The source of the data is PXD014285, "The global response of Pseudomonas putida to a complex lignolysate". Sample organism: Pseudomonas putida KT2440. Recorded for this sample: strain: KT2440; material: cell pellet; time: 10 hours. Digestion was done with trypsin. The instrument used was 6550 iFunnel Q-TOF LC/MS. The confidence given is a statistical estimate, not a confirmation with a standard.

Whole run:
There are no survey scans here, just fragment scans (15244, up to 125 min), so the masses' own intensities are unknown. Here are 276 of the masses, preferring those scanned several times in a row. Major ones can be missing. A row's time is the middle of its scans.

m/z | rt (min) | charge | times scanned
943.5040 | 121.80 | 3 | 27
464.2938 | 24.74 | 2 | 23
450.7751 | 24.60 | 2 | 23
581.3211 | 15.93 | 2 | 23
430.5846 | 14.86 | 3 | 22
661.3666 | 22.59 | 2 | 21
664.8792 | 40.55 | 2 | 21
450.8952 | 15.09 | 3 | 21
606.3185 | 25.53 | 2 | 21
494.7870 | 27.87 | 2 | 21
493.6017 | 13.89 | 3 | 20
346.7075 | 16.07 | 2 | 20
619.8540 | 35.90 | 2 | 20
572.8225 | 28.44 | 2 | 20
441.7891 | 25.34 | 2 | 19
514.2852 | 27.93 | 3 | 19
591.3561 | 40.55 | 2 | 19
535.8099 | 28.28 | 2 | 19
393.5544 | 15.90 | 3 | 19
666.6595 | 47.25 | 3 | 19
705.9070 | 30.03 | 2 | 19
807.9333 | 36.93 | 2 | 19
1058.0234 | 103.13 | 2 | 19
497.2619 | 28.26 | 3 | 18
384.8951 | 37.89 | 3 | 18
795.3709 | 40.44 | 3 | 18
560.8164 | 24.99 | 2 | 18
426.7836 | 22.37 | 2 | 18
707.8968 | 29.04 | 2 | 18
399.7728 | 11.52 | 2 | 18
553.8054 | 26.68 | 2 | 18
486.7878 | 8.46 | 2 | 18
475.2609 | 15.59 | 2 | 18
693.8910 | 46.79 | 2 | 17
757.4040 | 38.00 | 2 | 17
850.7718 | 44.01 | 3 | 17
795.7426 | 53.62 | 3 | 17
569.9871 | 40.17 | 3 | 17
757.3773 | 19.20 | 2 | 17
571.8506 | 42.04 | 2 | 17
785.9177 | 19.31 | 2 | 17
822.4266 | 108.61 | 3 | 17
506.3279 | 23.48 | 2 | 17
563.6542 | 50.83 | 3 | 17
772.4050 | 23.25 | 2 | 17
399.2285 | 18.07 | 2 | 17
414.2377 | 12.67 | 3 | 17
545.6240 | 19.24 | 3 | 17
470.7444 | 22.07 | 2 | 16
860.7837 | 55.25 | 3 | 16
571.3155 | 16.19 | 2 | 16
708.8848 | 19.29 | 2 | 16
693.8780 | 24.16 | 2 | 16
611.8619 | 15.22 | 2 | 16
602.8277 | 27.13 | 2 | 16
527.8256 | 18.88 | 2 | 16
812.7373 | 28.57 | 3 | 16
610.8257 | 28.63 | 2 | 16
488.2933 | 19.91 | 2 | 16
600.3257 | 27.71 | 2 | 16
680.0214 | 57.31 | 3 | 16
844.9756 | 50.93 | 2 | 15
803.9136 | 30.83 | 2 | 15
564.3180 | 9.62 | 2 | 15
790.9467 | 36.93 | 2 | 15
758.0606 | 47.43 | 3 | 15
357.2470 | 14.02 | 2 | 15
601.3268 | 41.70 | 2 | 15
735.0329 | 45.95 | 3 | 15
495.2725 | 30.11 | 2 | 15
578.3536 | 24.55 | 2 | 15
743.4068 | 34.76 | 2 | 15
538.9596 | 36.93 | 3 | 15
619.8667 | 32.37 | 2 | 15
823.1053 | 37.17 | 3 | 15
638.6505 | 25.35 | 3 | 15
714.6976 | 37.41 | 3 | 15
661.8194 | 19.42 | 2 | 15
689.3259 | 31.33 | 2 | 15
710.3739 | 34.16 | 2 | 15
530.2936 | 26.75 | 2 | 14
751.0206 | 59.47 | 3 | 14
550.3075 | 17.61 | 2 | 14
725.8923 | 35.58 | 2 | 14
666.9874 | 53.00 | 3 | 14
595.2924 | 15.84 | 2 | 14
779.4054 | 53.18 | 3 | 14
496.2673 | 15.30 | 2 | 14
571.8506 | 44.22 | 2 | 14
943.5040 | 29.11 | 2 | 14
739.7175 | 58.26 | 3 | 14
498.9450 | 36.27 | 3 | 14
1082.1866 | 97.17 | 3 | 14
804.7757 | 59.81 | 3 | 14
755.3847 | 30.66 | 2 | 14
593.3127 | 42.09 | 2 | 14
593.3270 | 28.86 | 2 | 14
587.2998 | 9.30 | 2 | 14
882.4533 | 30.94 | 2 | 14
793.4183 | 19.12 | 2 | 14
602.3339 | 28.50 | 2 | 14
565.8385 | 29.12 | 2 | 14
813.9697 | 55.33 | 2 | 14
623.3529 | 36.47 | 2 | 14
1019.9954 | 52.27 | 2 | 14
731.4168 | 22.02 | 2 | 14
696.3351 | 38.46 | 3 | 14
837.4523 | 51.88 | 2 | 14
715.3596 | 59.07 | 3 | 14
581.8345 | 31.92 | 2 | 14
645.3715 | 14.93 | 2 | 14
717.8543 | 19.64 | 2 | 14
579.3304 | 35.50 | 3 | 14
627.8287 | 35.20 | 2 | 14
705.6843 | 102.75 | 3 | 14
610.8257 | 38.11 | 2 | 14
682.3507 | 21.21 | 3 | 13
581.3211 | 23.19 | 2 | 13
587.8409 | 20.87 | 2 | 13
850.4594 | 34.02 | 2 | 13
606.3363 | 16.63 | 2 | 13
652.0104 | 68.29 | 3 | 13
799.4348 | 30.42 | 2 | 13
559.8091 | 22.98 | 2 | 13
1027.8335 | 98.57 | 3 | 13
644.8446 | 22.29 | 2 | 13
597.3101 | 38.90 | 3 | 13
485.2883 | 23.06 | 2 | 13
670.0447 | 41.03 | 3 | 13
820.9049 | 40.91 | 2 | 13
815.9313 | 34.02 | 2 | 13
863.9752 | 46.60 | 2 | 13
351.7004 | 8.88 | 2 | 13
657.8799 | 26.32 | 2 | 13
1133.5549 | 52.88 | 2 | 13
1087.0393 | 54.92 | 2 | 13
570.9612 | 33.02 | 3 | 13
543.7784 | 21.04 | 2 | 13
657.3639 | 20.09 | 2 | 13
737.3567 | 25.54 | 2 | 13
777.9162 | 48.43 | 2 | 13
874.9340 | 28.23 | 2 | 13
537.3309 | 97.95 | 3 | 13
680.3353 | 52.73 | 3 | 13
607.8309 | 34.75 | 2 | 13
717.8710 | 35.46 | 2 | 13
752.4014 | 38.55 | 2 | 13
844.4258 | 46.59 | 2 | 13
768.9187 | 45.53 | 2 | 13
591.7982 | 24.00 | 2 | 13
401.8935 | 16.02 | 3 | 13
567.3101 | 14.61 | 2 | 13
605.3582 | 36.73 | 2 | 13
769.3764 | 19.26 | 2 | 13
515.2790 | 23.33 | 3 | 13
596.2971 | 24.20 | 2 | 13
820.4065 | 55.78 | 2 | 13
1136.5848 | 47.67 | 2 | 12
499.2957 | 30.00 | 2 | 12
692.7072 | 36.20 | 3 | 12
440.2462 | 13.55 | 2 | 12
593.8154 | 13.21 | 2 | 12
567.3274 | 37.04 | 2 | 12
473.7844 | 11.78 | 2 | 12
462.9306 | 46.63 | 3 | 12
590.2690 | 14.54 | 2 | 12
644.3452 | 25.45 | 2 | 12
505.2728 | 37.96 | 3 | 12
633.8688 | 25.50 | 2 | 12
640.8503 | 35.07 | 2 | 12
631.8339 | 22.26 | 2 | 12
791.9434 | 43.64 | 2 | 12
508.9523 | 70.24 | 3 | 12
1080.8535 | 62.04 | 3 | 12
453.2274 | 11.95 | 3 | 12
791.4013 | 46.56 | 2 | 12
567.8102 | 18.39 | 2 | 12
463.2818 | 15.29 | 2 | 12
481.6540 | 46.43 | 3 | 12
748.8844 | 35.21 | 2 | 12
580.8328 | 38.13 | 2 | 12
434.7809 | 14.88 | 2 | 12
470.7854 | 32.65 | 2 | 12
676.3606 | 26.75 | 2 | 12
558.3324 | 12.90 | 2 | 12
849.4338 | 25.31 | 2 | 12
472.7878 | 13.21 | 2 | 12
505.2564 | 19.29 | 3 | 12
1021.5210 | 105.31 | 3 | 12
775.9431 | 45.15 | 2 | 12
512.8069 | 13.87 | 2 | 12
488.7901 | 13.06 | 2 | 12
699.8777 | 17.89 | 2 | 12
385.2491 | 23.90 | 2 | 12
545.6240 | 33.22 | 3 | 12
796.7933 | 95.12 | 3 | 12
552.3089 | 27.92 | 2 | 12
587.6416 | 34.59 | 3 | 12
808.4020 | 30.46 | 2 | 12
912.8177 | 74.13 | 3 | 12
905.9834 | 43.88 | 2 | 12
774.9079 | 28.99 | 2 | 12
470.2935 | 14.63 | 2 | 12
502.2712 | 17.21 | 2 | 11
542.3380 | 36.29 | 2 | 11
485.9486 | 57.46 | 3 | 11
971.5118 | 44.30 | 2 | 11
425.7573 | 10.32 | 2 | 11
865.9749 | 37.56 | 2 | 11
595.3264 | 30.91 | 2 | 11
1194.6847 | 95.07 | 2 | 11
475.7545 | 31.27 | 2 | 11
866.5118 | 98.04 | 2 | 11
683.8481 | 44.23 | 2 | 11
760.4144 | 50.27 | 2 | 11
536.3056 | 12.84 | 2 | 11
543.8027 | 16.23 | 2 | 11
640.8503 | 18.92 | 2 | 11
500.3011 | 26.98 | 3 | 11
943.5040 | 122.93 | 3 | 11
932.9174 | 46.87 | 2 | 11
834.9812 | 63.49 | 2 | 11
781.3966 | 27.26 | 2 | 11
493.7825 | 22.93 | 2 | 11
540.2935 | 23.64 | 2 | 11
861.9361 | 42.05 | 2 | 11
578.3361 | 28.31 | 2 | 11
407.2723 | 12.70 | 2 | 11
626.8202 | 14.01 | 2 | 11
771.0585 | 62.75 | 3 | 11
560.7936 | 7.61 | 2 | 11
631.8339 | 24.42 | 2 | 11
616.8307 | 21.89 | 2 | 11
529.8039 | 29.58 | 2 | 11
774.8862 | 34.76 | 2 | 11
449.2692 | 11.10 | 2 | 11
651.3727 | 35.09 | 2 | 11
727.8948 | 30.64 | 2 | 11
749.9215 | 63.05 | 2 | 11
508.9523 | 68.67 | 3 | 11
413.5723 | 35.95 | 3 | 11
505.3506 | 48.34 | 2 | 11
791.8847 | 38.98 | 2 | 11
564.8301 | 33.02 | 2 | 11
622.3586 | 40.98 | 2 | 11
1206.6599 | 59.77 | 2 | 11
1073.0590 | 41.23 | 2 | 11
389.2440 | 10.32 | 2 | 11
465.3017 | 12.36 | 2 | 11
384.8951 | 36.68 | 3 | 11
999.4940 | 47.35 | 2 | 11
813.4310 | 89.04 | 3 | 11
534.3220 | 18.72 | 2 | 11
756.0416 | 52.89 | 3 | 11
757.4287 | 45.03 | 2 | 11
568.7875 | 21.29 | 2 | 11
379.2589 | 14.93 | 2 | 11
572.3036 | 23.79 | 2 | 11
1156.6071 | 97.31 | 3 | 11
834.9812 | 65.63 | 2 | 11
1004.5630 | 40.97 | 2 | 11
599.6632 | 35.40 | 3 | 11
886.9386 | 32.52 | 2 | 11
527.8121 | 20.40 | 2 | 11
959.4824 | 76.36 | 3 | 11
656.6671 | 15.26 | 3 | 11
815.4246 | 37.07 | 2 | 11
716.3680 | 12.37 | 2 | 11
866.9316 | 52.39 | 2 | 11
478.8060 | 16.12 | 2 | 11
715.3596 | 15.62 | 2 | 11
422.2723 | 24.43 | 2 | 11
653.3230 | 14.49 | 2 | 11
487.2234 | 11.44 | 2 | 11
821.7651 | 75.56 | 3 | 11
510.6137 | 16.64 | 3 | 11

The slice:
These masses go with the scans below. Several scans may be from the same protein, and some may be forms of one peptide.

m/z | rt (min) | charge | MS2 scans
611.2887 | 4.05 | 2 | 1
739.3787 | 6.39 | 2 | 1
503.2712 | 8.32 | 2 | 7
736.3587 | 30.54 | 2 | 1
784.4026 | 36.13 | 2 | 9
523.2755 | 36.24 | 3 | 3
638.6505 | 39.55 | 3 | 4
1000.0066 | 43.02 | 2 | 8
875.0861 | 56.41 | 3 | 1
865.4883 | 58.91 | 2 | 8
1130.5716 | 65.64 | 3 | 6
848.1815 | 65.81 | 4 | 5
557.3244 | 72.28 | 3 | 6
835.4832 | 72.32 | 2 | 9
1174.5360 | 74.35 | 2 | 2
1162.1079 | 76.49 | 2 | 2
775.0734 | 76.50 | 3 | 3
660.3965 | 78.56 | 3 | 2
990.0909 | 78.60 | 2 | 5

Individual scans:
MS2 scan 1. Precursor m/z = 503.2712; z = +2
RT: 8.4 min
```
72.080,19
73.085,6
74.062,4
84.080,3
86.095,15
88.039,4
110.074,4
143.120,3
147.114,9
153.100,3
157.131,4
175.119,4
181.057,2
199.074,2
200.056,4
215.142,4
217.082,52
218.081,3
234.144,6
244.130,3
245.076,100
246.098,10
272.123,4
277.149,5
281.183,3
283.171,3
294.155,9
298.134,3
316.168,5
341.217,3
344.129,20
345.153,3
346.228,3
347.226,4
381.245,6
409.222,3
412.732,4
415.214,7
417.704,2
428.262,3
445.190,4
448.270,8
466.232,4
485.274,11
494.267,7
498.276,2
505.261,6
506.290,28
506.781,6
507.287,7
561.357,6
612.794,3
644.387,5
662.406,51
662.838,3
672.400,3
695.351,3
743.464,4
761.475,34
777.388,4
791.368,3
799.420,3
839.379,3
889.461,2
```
Assignments: 72.080 -> imm(V), 84.080 -> imm(K-NH3), 86.095 -> imm(L/I), 88.039 -> a1+, 147.114 -> y1+, 217.082 -> a2+, 234.144 -> y2+, 245.076 -> b2+, 281.183 -> y5++, 347.226 -> y3+, 381.245 -> y7++, 445.190 -> b4+, 448.270 -> y4+, 494.267 -> p-H2O++, 561.357 -> y5+, 644.387 -> y6-H2O+, 662.406 -> y6+, 743.464 -> y7-H2O+, 761.475 -> y7+
Peptide call: DEVTLTLSK
Est. probability: 0.99
Close rivals: n/a

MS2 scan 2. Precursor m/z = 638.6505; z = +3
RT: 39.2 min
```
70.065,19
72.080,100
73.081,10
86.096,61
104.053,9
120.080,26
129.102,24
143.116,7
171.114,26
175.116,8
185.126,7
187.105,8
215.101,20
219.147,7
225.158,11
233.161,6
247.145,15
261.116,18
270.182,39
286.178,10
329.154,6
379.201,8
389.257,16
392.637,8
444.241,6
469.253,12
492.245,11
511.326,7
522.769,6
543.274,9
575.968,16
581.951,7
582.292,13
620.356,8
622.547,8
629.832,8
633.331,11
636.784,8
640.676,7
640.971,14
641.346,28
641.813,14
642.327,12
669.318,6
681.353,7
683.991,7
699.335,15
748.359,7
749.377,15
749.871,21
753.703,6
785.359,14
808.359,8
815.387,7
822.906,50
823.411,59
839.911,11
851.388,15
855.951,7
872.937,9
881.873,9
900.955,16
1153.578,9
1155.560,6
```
Assignments: 70.065 -> imm(P), 72.080 -> imm(V), 86.096 -> imm(L/I), 120.080 -> imm(F), 143.116 -> a2+, 171.114 -> b2+, 175.116 -> y1+, 247.145 -> internal VF, 270.182 -> b3+, 469.253 -> y3+, 492.245 -> internal FTDK, 633.331 -> b6+, 749.377 -> y13++, 785.359 -> y6+, 822.906 -> y14++, 823.411 -> y14++ isotope, 900.955 -> y16++, 1153.578 -> y10+
Peptide call: LGVFTDKPGTLSNDFFR
Est. probability: 0.90
Close rivals: n/a

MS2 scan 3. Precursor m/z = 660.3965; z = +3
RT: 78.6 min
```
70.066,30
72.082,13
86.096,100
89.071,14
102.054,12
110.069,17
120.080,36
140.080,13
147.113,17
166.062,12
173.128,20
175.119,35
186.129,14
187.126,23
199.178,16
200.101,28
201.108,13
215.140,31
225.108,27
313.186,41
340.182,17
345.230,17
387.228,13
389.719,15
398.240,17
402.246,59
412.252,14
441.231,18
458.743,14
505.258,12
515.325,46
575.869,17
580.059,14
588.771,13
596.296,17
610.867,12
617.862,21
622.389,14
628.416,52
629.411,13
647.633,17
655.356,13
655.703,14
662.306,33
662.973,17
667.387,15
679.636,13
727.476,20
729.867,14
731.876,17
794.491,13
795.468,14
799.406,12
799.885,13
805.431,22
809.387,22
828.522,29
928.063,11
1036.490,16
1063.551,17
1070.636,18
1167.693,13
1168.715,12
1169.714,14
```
Assignments: 70.066 -> imm(P), 72.082 -> imm(V), 86.096 -> imm(L/I), 102.054 -> imm(E), 175.119 -> y1+, 200.101 -> b2+, 313.186 -> b3+, 340.182 -> internal PEL, 345.230 -> y3+, 402.246 -> y4+, 441.231 -> internal PELT, 515.325 -> y5+, 610.867 -> y12-H2O++, 622.389 -> b6-H2O+, 628.416 -> y6+, 727.476 -> y7+, 794.491 -> b8-H2O+, 795.468 -> b8-NH3+, 828.522 -> y8+, 1070.636 -> y10+, 1167.693 -> y11+
Peptide call: AQLLTLTAPELTVLIGGLR
Est. probability: 0.99
Close rivals: n/a

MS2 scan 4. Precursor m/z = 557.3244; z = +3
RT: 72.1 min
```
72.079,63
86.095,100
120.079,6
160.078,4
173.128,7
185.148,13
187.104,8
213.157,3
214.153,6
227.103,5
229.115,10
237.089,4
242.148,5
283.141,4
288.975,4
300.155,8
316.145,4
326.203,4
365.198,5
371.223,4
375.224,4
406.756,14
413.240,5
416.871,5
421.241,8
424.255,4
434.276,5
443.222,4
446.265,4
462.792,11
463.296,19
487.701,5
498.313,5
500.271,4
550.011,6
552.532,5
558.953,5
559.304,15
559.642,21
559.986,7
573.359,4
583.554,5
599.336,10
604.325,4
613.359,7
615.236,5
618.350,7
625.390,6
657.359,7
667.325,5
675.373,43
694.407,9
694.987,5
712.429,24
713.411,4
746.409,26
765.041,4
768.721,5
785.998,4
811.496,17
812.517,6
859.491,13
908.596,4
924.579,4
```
Assignments: 72.079 -> imm(V), 86.095 -> imm(L/I), 187.104 -> b2+, 300.155 -> internal LAD, 365.198 -> y8-NH3++, 371.223 -> b4+, 375.224 -> y3+, 413.240 -> internal LADL, 421.241 -> y9-H2O++, 446.265 -> y4+, 500.271 -> y5-NH3+, 599.336 -> b6+, 618.350 -> y6+, 657.359 -> y7-H2O+, 675.373 -> y7+, 694.407 -> b7-H2O+, 712.429 -> b7+, 746.409 -> y8+, 811.496 -> b8+, 859.491 -> y9+, 924.579 -> b9+
Peptide call: VSLADLIVLAGTAAVEK
Est. probability: 0.99
Close rivals: n/a

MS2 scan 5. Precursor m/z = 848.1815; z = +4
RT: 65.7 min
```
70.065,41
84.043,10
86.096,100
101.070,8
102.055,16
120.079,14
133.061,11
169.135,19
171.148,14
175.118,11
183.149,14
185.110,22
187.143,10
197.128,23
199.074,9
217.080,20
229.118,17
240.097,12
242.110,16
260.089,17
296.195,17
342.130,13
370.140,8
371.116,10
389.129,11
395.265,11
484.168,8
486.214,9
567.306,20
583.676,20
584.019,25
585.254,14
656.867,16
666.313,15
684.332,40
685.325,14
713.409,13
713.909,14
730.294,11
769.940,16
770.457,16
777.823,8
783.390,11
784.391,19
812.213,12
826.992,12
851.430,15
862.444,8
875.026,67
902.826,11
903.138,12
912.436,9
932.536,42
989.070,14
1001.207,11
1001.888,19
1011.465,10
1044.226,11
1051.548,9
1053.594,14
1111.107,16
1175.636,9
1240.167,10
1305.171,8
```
Assignments: 70.065 -> imm(P), 84.043 -> imm(E-H2O), 86.096 -> imm(L/I), 101.070 -> imm(Q), 102.055 -> imm(E), 169.135 -> internal PV-CO, 175.118 -> y1+, 197.128 -> internal PV, 229.118 -> internal VE, 260.089 -> b3+, 371.116 -> b4-H2O+, 389.129 -> b4+, 395.265 -> internal PVVV, 583.676 -> y15+++, 585.254 -> b6+, 656.867 -> y11++, 666.313 -> b7-H2O+, 684.332 -> b7+, 713.409 -> y12++, 713.909 -> y12++ isotope, 769.940 -> y13++, 783.390 -> b8+, 875.026 -> y15++, 902.826 -> y23+++, 912.436 -> b9+, 932.536 -> y16++, 989.070 -> y17++, 1001.207 -> y26+++, 1044.226 -> y27+++, 1053.594 -> y18++, 1111.107 -> y19++, 1175.636 -> y20++
Peptide call: GDSEPVVVEQEDEIDPILLRPVDDLELTVR
Est. probability: 0.99
Close rivals: n/a

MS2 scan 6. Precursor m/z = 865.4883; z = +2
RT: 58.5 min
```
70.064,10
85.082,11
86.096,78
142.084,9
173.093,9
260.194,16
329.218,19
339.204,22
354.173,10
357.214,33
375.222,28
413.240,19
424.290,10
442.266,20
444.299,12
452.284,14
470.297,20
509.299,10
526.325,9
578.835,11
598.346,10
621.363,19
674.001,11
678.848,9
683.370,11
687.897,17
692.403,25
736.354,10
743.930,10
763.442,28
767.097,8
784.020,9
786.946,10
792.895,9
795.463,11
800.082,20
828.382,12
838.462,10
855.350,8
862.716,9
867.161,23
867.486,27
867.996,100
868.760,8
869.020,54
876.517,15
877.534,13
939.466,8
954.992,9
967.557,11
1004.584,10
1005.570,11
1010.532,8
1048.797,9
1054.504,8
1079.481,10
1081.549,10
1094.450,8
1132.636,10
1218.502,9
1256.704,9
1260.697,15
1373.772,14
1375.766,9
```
Assignments: 86.096 -> imm(L/I), 260.194 -> y2+, 329.218 -> a4+, 339.204 -> b4-H2O+, 357.214 -> b4+, 375.222 -> y3+, 452.284 -> b5-H2O+, 470.297 -> b5+, 598.346 -> b6+, 621.363 -> y5+, 692.403 -> y6+, 743.930 -> y13++, 763.442 -> y7+, 876.517 -> y8+, 967.557 -> b9+, 1004.584 -> y9+, 1132.636 -> y10+, 1256.704 -> b12+, 1260.697 -> y11+, 1373.772 -> y12+
Peptide call: AATILQQQLAAFVDLK
Est. probability: 0.99
Close rivals: n/a

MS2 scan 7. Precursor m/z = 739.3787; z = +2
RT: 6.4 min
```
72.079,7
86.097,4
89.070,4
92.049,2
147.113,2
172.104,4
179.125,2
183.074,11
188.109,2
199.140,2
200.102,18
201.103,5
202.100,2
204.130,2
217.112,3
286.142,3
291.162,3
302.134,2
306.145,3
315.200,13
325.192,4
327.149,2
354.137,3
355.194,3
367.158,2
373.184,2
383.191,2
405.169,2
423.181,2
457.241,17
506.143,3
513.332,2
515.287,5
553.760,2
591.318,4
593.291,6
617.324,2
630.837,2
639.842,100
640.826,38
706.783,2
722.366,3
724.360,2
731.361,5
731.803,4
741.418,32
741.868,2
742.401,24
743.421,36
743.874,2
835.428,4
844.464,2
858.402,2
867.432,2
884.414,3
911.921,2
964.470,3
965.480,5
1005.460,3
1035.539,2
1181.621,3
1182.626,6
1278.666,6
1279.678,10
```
Assignments: 72.079 -> imm(V), 86.097 -> imm(L/I), 147.113 -> y1+, 183.074 -> b2-NH3+, 200.102 -> b2+, 286.142 -> internal GDL, 315.200 -> y3+, 515.287 -> y5+, 591.318 -> y12++, 630.837 -> y13-H2O++, 639.842 -> y13++, 1181.621 -> y12+, 1278.666 -> y13+
Peptide call: AQPPGQGDLVAEPAK
Est. probability: 0.90
Close rivals: n/a

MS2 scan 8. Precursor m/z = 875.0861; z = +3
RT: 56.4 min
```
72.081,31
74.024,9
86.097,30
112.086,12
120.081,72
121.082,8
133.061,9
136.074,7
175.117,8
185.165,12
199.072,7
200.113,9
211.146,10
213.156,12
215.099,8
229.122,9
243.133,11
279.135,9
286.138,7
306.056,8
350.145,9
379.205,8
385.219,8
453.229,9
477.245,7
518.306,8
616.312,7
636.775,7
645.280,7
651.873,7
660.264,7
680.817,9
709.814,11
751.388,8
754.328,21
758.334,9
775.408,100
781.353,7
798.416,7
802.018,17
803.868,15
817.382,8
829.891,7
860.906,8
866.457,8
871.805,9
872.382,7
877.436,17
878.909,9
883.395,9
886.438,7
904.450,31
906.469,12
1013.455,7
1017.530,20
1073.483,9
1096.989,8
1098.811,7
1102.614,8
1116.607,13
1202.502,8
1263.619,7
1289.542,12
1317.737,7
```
Assignments: 72.081 -> imm(V), 86.097 -> imm(L/I), 112.086 -> imm(R-NH3), 120.081 -> imm(F), 121.082 -> imm(F) isotope, 175.117 -> y1+, 185.165 -> internal VL-CO, 213.156 -> internal VL, 215.099 -> b2+, 243.133 -> internal LE, 286.138 -> b3+, 379.205 -> y3+, 758.334 -> b7+, 775.408 -> y7+, 886.438 -> y8-H2O+, 904.450 -> y8+, 1017.530 -> y9+, 1073.483 -> b10+, 1116.607 -> y10+, 1202.502 -> b11+, 1289.542 -> b12+
Peptide call: VDASQEQTDVESFAVLEPLADGFR
Est. probability: 0.99
Close rivals: n/a

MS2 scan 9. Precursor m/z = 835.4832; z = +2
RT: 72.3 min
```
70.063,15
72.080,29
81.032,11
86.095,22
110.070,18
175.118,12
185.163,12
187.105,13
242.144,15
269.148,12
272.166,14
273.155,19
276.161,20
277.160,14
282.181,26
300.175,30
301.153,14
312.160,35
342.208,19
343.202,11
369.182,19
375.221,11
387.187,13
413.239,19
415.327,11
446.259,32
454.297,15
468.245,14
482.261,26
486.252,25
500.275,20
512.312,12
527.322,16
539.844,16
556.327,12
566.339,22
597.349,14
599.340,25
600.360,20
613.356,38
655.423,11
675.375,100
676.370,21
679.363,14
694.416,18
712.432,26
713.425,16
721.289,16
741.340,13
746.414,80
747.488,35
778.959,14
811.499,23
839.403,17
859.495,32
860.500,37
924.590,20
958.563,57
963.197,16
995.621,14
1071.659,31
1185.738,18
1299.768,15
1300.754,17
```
The same neutral mass as scan 4, at another charge and at about the same time. Shared peaks include scan 4's b7+, b8+, b9+, y3+, y4+, y7+, y8+ and y9+.
Assignments: 72.080 -> imm(V), 86.095 -> imm(L/I), 187.105 -> b2+, 276.161 -> y2+, 282.181 -> b3-H2O+, 301.153 -> internal AGTA, 342.208 -> internal DLI, 343.202 -> internal LAGT, 375.221 -> y3+, 446.259 -> y4+, 468.245 -> b5-H2O+, 486.252 -> b5+, 500.275 -> y5-NH3+, 527.322 -> y11-H2O++, 599.340 -> b6+, 675.375 -> y7+, 694.416 -> b7-H2O+, 712.432 -> b7+, 746.414 -> y8+, 811.499 -> b8+, 859.495 -> y9+, 924.590 -> b9+, 958.563 -> y10+, 995.621 -> b10+, 1071.659 -> y11+, 1299.768 -> y13+
Peptide call: VSLADLIVLAGTAAVEK
Est. probability: 0.99
Close rivals: n/a

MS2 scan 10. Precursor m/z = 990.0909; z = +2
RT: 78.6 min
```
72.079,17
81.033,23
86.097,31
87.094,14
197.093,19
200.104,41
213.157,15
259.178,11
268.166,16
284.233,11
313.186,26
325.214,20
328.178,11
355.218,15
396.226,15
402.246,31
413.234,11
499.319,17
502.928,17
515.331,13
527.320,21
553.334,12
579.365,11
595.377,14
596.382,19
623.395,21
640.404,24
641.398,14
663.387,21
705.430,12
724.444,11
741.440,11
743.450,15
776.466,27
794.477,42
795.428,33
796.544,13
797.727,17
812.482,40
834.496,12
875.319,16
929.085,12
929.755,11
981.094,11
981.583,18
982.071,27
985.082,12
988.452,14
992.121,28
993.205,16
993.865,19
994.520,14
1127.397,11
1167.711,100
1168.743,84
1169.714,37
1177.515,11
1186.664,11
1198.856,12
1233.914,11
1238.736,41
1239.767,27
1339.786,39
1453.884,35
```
The same neutral mass as scan 3, at another charge and at about the same time. Shared peaks include scan 3's b2+, b3+, y4+, y5+ and y11+.
Assignments: 72.079 -> imm(V), 86.097 -> imm(L/I), 200.104 -> b2+, 313.186 -> b3+, 402.246 -> y4+, 515.331 -> y5+, 527.320 -> b5+, 640.404 -> b6+, 741.440 -> b7+, 794.477 -> b8-H2O+, 812.482 -> b8+, 981.094 -> p-H2O++, 981.583 -> p-NH3++, 1167.711 -> y11+, 1238.736 -> y12+, 1339.786 -> y13+
Peptide call: AQLLTLTAPELTVLIGGLR
Est. probability: 0.90
Close rivals: n/a

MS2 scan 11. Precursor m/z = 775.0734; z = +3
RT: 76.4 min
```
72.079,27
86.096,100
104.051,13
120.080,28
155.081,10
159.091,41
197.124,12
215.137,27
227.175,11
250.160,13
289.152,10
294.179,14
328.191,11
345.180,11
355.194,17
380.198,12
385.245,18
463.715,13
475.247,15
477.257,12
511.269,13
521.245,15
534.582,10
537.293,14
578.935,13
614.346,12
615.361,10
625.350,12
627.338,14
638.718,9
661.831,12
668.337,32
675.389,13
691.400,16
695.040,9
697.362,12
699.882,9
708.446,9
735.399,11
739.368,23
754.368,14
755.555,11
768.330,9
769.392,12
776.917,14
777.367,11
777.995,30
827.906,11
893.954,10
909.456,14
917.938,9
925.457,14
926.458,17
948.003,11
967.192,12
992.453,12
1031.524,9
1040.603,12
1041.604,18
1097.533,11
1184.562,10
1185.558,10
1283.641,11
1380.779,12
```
Assignments: 72.079 -> imm(V), 86.096 -> imm(L/I), 120.080 -> imm(F), 159.091 -> imm(W), 227.175 -> b2+, 345.180 -> internal SGLS, 385.245 -> b4+, 668.337 -> y6+, 739.368 -> y7+, 754.368 -> y14-H2O++, 769.392 -> p-NH3+++, 925.457 -> y8+, 926.458 -> y8+ isotope, 1040.603 -> b11+, 1097.533 -> y10+, 1184.562 -> y11+, 1185.558 -> y11+ isotope, 1283.641 -> y12+, 1380.779 -> b15-H2O+
Peptide call: ILASGLSVGELVSTAWASASTFR
Est. probability: 0.90
Close rivals: n/a

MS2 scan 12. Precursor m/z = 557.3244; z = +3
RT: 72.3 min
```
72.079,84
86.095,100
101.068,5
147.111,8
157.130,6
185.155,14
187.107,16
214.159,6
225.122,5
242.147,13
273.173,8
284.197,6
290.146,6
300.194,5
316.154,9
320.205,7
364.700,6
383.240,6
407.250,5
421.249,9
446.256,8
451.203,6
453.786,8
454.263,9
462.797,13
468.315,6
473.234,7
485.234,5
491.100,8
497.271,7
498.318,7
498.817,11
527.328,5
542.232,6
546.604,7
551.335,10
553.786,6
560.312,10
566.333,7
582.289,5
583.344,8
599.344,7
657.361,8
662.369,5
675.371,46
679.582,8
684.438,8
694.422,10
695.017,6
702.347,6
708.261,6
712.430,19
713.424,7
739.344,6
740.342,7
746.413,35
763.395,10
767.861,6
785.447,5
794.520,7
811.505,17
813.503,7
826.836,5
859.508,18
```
The same precursor as scan 4 and at about the same time. Recurring here: scan 4's b2+, b6+, b7+, b8+, y4+, y7+, y8+ and y9+.
Assignments: 72.079 -> imm(V), 86.095 -> imm(L/I), 147.111 -> y1+, 187.107 -> b2+, 284.197 -> internal VLA, 300.194 -> b3+, 364.700 -> y8-H2O++, 421.249 -> y9-H2O++, 446.256 -> y4+, 527.328 -> y11-H2O++, 551.335 -> p-H2O+++, 599.344 -> b6+, 657.361 -> y7-H2O+, 675.371 -> y7+, 684.438 -> a7+, 694.422 -> b7-H2O+, 712.430 -> b7+, 746.413 -> y8+, 811.505 -> b8+, 859.508 -> y9+
Peptide call: VSLADLIVLAGTAAVEK
Est. probability: 0.99
Close rivals: n/a

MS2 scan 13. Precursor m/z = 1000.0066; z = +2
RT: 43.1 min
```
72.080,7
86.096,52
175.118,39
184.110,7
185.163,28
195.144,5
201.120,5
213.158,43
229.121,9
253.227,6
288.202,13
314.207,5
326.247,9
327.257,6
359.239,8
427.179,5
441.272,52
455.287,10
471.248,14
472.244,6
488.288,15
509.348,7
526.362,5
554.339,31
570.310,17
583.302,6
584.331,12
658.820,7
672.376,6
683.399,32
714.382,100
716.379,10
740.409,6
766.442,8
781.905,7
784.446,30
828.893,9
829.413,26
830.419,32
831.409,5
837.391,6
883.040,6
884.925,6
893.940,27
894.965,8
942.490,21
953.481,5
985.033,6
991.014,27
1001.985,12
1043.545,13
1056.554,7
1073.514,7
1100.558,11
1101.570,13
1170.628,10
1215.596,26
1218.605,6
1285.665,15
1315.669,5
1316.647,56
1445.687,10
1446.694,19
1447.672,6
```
Assignments: 72.080 -> imm(V), 86.096 -> imm(L/I), 175.118 -> y1+, 185.163 -> a2+, 213.158 -> b2+, 288.202 -> y2+, 326.247 -> b3+, 359.239 -> y3+, 441.272 -> b4+, 471.248 -> y4-NH3+, 488.288 -> y4+, 658.820 -> y12++, 683.399 -> b6+, 714.382 -> y6+, 766.442 -> b7-H2O+, 784.446 -> b7+, 828.893 -> y15-NH3++, 829.413 -> y7+, 837.391 -> y15++, 884.925 -> y16-H2O++, 893.940 -> y16++, 942.490 -> y8+, 991.014 -> p-H2O++, 1043.545 -> y9+, 1100.558 -> y10+, 1101.570 -> y10+ isotope, 1170.628 -> b11+, 1215.596 -> y11+, 1285.665 -> b12+, 1316.647 -> y12+, 1445.687 -> y13+
Peptide call: LVIDLETN(+0.98)GTLDPEEAIR
Est. probability: 0.99
Close rivals: n/a

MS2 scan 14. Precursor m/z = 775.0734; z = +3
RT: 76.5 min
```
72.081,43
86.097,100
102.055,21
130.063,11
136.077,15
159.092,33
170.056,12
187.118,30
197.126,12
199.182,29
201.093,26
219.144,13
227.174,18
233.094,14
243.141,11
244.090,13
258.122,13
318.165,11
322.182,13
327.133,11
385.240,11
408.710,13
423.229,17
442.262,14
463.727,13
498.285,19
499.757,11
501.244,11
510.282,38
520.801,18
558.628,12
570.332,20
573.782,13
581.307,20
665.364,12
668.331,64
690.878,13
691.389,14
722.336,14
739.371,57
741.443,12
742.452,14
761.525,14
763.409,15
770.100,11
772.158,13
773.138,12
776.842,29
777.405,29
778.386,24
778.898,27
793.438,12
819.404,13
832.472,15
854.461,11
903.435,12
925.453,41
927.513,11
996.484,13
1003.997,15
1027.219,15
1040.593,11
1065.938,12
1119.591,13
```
Same precursor as scan 11 and at about the same time. Shared peaks include that scan's b2+, b4+, b11+, y6+, y7+ and y8+.
Assignments: 72.081 -> imm(V), 86.097 -> imm(L/I), 102.055 -> imm(E), 159.092 -> imm(W), 199.182 -> a2+, 227.174 -> b2+, 258.122 -> internal AW, 322.182 -> y2+, 385.240 -> b4+, 423.229 -> y3+, 442.262 -> b5+, 581.307 -> y5+, 668.331 -> y6+, 722.336 -> y7-NH3+, 739.371 -> y7+, 741.443 -> b8+, 925.453 -> y8+, 927.513 -> b10+, 996.484 -> y9+, 1040.593 -> b11+
Peptide call: ILASGLSVGELVSTAWASASTFR
Est. probability: 0.99
Close rivals: n/a

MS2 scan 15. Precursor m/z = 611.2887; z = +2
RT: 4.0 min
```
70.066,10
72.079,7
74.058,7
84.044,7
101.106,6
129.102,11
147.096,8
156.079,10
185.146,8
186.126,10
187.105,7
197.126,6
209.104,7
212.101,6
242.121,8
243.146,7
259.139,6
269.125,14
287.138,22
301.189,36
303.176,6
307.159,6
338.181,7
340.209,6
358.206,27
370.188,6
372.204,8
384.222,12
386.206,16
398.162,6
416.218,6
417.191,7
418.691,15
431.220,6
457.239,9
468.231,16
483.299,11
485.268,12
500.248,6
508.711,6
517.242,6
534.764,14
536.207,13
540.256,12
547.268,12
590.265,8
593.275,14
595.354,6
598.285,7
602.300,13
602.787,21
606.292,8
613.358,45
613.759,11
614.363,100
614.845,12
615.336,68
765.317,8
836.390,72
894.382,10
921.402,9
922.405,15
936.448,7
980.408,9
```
Assignments: 70.066 -> imm(P), 72.079 -> imm(V), 101.106 -> imm(K), 129.102 -> y1-H2O+, 187.105 -> y2-NH3+, 259.139 -> a4+, 269.125 -> b4-H2O+, 287.138 -> b4+, 301.189 -> y3+, 358.206 -> a5+, 386.206 -> b5+, 416.218 -> y4+, 418.691 -> y8++, 468.231 -> y9++, 547.268 -> y11++, 598.285 -> b7+, 602.300 -> p-H2O++, 602.787 -> p-NH3++, 606.292 -> y6-H2O+, 836.390 -> y8+, 921.402 -> b10+
Peptide call: GAGTVPDAHDPGK
Est. probability: 0.99
Close rivals: n/a

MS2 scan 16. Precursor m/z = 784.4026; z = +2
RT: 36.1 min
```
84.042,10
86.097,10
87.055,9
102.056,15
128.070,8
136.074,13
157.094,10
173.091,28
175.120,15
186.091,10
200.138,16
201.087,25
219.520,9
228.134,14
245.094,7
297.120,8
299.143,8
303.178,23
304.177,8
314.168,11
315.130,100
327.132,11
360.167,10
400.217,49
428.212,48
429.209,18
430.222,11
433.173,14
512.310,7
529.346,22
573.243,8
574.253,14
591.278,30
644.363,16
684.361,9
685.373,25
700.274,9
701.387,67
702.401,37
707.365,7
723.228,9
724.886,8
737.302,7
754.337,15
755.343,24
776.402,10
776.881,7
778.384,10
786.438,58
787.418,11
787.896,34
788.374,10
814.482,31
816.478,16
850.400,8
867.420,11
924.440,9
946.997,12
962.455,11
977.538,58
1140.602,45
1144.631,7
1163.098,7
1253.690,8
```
Assignments: 86.097 -> imm(L/I), 87.055 -> imm(N), 102.056 -> imm(E), 136.074 -> imm(Y), 173.091 -> a2+, 175.120 -> y1+, 200.138 -> internal NI-CO, 201.087 -> b2+, 228.134 -> internal NI, 297.120 -> b3-H2O+, 303.178 -> y2+, 315.130 -> b3+, 327.132 -> internal YY, 400.217 -> a4+, 428.212 -> b4+, 512.310 -> y4-NH3+, 529.346 -> y4+, 574.253 -> b5-NH3+, 591.278 -> b5+, 644.363 -> y5+, 684.361 -> y11++, 701.387 -> y6+, 737.302 -> b6-NH3+, 754.337 -> b6+, 814.482 -> y7+, 850.400 -> b7-NH3+, 867.420 -> b7+, 924.440 -> b8+, 977.538 -> y8+, 1140.602 -> y9+, 1253.690 -> y10+
Peptide call: AENIYYIGDLIQR
Est. probability: 0.99
Close rivals: n/a

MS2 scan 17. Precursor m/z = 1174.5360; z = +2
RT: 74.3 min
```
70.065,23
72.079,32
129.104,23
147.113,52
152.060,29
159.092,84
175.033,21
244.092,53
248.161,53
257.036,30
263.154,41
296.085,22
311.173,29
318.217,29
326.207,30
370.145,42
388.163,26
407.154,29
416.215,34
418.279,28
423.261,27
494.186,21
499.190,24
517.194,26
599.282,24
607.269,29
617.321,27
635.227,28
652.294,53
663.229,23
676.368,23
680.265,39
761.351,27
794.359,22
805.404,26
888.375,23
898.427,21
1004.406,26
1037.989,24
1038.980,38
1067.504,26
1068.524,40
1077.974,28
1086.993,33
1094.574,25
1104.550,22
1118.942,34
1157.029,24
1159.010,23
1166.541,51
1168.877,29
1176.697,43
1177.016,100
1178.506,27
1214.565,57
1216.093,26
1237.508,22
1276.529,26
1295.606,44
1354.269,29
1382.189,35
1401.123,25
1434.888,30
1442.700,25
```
Assignments: 147.113 -> y1+, 159.092 -> imm(W), 248.161 -> y2+, 370.145 -> b3-H2O+, 388.163 -> b3+, 407.154 -> internal NEY, 494.186 -> internal SNEY, 499.190 -> b4-H2O+, 517.194 -> b4+, 599.282 -> y9-NH3++, 663.229 -> b5-NH3+, 676.368 -> y5+, 680.265 -> b5+, 805.404 -> y6+, 1004.406 -> b8-NH3+, 1037.989 -> y16++, 1067.504 -> y8+, 1214.565 -> y9+
Peptide call: WSNEYLNNLFDFEWELTK
Est. probability: 0.99
Close rivals: n/a

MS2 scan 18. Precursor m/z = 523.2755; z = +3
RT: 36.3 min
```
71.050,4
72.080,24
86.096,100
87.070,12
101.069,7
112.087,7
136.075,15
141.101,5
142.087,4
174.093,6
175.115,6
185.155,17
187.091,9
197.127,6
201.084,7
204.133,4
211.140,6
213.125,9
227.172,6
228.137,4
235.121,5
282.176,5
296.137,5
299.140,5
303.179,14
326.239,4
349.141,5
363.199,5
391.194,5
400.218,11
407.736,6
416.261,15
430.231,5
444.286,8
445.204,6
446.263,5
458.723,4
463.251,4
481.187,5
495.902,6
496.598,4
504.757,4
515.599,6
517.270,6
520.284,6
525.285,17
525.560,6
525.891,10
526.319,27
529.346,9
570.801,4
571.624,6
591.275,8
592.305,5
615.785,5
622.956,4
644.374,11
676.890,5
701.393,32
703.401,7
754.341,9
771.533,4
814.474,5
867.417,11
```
Same neutral mass as scan 16, in a different charge state and at about the same time. The peaks in common include that scan's b5+, b6+, b7+, y2+, y4+, y5+, y6+ and y7+.
Assignments: 86.096 -> imm(L/I), 101.069 -> imm(Q), 112.087 -> imm(R-NH3), 136.075 -> imm(Y), 201.084 -> b2+, 227.172 -> internal LI, 303.179 -> y2+, 391.194 -> internal NIY, 407.736 -> y7++, 416.261 -> y3+, 517.270 -> p-H2O+++, 529.346 -> y4+, 570.801 -> y9++, 591.275 -> b5+, 644.374 -> y5+, 701.393 -> y6+, 754.341 -> b6+, 814.474 -> y7+, 867.417 -> b7+
Peptide call: AENIYYIGDLIQR
Est. probability: 0.90
Close rivals: n/a

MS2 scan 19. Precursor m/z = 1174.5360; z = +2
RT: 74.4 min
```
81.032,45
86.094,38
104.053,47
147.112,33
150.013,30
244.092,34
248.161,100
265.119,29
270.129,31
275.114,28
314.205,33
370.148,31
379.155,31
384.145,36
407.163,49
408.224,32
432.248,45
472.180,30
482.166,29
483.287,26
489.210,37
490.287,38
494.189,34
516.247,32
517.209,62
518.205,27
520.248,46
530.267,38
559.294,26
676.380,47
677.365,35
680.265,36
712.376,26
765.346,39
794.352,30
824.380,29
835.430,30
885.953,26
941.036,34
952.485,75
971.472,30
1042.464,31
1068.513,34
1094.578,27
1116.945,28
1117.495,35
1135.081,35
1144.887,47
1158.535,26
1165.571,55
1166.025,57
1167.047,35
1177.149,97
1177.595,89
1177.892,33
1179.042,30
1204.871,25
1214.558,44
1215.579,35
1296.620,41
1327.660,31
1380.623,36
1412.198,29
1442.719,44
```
Same precursor as scan 17 and at about the same time. The peaks in common include scan 17's b5+, y1+, y2+ and y9+.
Assignments: 86.094 -> imm(L/I), 147.112 -> y1+, 248.161 -> y2+, 370.148 -> b3-H2O+, 489.210 -> a4+, 490.287 -> y4+, 494.189 -> internal SNEY, 517.209 -> b4+, 680.265 -> b5+, 952.485 -> y7+, 1117.495 -> b9-NH3+, 1166.025 -> p-NH3++, 1214.558 -> y9+, 1327.660 -> y10+
Peptide call: WSNEYLNNLFDFEWELTK
Est. probability: 0.90
Close rivals: n/a

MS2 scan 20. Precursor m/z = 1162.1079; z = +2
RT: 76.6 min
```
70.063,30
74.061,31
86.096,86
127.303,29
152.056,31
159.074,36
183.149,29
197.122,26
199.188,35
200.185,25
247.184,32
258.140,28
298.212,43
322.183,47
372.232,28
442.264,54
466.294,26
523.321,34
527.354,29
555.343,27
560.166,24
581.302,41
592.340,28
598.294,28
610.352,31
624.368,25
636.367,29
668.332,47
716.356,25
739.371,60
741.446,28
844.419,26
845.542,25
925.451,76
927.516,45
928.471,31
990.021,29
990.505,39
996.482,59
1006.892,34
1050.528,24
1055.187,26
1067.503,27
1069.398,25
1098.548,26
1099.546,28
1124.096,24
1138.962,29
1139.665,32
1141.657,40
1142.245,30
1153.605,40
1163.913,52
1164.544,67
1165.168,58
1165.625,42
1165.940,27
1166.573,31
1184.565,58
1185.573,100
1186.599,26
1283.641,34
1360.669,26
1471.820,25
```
Same neutral mass as scan 11, in a different charge state and at about the same time. Recurring here: scan 11's y6+, y7+, y8+, y11+ and y12+.
Assignments: 74.061 -> imm(T), 86.096 -> imm(L/I), 298.212 -> b3+, 322.183 -> y2+, 442.264 -> b5+, 527.354 -> a6+, 555.343 -> b6+, 581.302 -> y5+, 624.368 -> b7-H2O+, 668.332 -> y6+, 739.371 -> y7+, 741.446 -> b8+, 925.451 -> y8+, 927.516 -> b10+, 996.482 -> y9+, 1139.665 -> b12+, 1153.605 -> p-NH3++, 1184.565 -> y11+, 1283.641 -> y12+
Peptide call: ILASGLSVGELVSTAWASASTFR
Est. probability: 0.99
Close rivals: n/a

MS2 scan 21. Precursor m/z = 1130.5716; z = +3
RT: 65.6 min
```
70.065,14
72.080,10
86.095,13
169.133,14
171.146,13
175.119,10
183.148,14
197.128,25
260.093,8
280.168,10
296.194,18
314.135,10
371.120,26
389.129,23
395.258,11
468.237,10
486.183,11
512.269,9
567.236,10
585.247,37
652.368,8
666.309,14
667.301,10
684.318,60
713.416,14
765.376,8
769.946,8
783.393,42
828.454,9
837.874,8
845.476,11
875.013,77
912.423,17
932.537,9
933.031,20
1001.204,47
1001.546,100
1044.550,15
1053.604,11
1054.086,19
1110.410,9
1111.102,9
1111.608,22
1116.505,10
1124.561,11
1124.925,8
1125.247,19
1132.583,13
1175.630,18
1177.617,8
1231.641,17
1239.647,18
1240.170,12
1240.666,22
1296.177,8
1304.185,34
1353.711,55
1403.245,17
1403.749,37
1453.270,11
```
The same neutral mass as scan 5, at another charge and at about the same time. The peaks in common include that scan's y1+, y12++, y13++, y15++, y16++, y18++, y19++ and y20++.
Assignments: 70.065 -> imm(P), 72.080 -> imm(V), 86.095 -> imm(L/I), 169.133 -> internal PV-CO, 175.119 -> y1+, 197.128 -> internal PV, 260.093 -> b3+, 296.194 -> internal PVV, 314.135 -> internal SEP, 371.120 -> b4-H2O+, 389.129 -> b4+, 486.183 -> b5+, 567.236 -> b6-H2O+, 585.247 -> b6+, 652.368 -> internal PVVVEQ, 666.309 -> b7-H2O+, 684.318 -> b7+, 713.416 -> y12++, 765.376 -> b8-H2O+, 769.946 -> y13++, 783.393 -> b8+, 828.454 -> y7-NH3+, 845.476 -> y7+, 875.013 -> y15++, 912.423 -> b9+, 932.537 -> y16++, 1053.604 -> y18++, 1111.102 -> y19++, 1111.608 -> y19++ isotope, 1124.561 -> p-H2O+++, 1124.925 -> p-NH3+++, 1175.630 -> y20++, 1239.647 -> y21++, 1304.185 -> y22++, 1353.711 -> y23++, 1403.245 -> y24++, 1403.749 -> y24++ isotope
Peptide call: GDSEPVVVEQEDEIDPILLRPVDDLELTVR
Est. probability: 0.99
Close rivals: n/a

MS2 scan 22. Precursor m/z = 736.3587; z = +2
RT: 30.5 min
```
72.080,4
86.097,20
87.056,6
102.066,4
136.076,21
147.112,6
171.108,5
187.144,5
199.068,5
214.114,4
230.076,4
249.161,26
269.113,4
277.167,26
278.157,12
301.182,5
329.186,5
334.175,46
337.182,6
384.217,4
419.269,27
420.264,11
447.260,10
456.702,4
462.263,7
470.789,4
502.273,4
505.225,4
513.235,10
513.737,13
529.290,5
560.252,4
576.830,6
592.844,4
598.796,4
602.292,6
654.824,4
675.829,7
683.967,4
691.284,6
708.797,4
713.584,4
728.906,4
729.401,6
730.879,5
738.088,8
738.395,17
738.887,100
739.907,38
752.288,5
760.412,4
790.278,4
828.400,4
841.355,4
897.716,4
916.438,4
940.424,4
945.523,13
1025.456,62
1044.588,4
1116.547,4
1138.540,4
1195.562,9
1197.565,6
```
Assignments: 86.097 -> imm(L/I), 136.076 -> imm(Y), 147.112 -> y1+, 249.161 -> a2+, 334.175 -> b3+, 447.260 -> b4+, 513.235 -> y9++, 654.824 -> y12++, 1025.456 -> y9+, 1138.540 -> y10+, 1195.562 -> y11+
Peptide call: YLGLPSEETFMGK
Est. probability: 0.90
Close rivals: n/a

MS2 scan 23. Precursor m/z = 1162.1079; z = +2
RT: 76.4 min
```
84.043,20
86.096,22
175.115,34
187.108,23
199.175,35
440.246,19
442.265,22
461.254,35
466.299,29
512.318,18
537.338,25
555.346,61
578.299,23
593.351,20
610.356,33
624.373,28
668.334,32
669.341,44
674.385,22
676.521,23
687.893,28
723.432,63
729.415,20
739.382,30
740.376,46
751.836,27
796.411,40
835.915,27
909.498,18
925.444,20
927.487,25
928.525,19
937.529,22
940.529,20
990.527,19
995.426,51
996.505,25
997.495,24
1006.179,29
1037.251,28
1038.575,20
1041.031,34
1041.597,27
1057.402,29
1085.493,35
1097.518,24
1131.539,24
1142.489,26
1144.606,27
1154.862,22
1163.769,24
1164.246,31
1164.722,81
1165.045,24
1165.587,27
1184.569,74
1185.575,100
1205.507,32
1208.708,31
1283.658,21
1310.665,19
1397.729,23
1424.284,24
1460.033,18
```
The same precursor as scan 20 and at about the same time. The peaks in common include scan 20's b5+, b6+, y6+, y7+, y8+, y9+, y11+ and y12+.
Assignments: 84.043 -> imm(E-H2O), 86.096 -> imm(L/I), 442.265 -> b5+, 537.338 -> b6-H2O+, 555.346 -> b6+, 624.373 -> b7-H2O+, 668.334 -> y6+, 723.432 -> b8-H2O+, 739.382 -> y7+, 909.498 -> b10-H2O+, 925.444 -> y8+, 996.505 -> y9+, 1097.518 -> y10+, 1184.569 -> y11+, 1185.575 -> y11+ isotope, 1208.708 -> b13-H2O+, 1283.658 -> y12+
Peptide call: ILASGLSVGELVSTAWASASTFR
Est. probability: 0.90
Close rivals: n/a

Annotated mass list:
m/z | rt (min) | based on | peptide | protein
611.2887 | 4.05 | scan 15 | GAGTVPDAHDPGK | katG
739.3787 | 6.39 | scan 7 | AQPPGQGDLVAEPAK | katG
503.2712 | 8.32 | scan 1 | DEVTLTLSK | rpoA
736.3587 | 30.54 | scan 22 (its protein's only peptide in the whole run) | YLGLPSEETFMGK | trxB (rests on one peptide)
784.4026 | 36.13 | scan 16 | AENIYYIGDLIQR | rpoA
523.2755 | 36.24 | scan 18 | AENIYYIGDLIQR | rpoA
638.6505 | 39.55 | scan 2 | LGVFTDKPGTLSNDFFR | katG
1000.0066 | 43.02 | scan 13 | LVIDLETN(+0.98)GTLDPEEAIR | rpoA
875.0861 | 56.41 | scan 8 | VDASQEQTDVESFAVLEPLADGFR | katG
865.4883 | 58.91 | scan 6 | AATILQQQLAAFVDLK | rpoA
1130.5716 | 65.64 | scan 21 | GDSEPVVVEQEDEIDPILLRPVDDLELTVR | rpoA
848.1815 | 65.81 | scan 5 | GDSEPVVVEQEDEIDPILLRPVDDLELTVR | rpoA
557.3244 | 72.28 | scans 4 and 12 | VSLADLIVLAGTAAVEK | katG
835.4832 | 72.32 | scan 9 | VSLADLIVLAGTAAVEK | katG
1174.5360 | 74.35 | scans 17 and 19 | WSNEYLNNLFDFEWELTK | katG
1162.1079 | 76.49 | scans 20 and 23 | ILASGLSVGELVSTAWASASTFR | katG
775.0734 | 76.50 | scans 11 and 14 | ILASGLSVGELVSTAWASASTFR | katG
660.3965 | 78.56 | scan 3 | AQLLTLTAPELTVLIGGLR | katG
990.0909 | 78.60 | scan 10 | AQLLTLTAPELTVLIGGLR | katG

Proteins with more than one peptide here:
- Scans 1, 5, 6, 13, 16, 18 and 21: 5 peptides of DNA-directed RNA polymerase subunit alpha (rpoA, Q88QL1). These scans cover residues 96-104, 200-217, 219-264 and 271-283 of its 333 residues.
- Scans 2, 3, 4, 7, 8, 9, 10, 11, 12, 14, 15, 17, 19, 20 and 23: 8 peptides of Catalase-peroxidase (katG, Q88GQ0). These scans cover residues 202-216, 343-360, 375-387, 478-500, 548-564, 582-605, 624-642 and 653-669 of its 751 residues.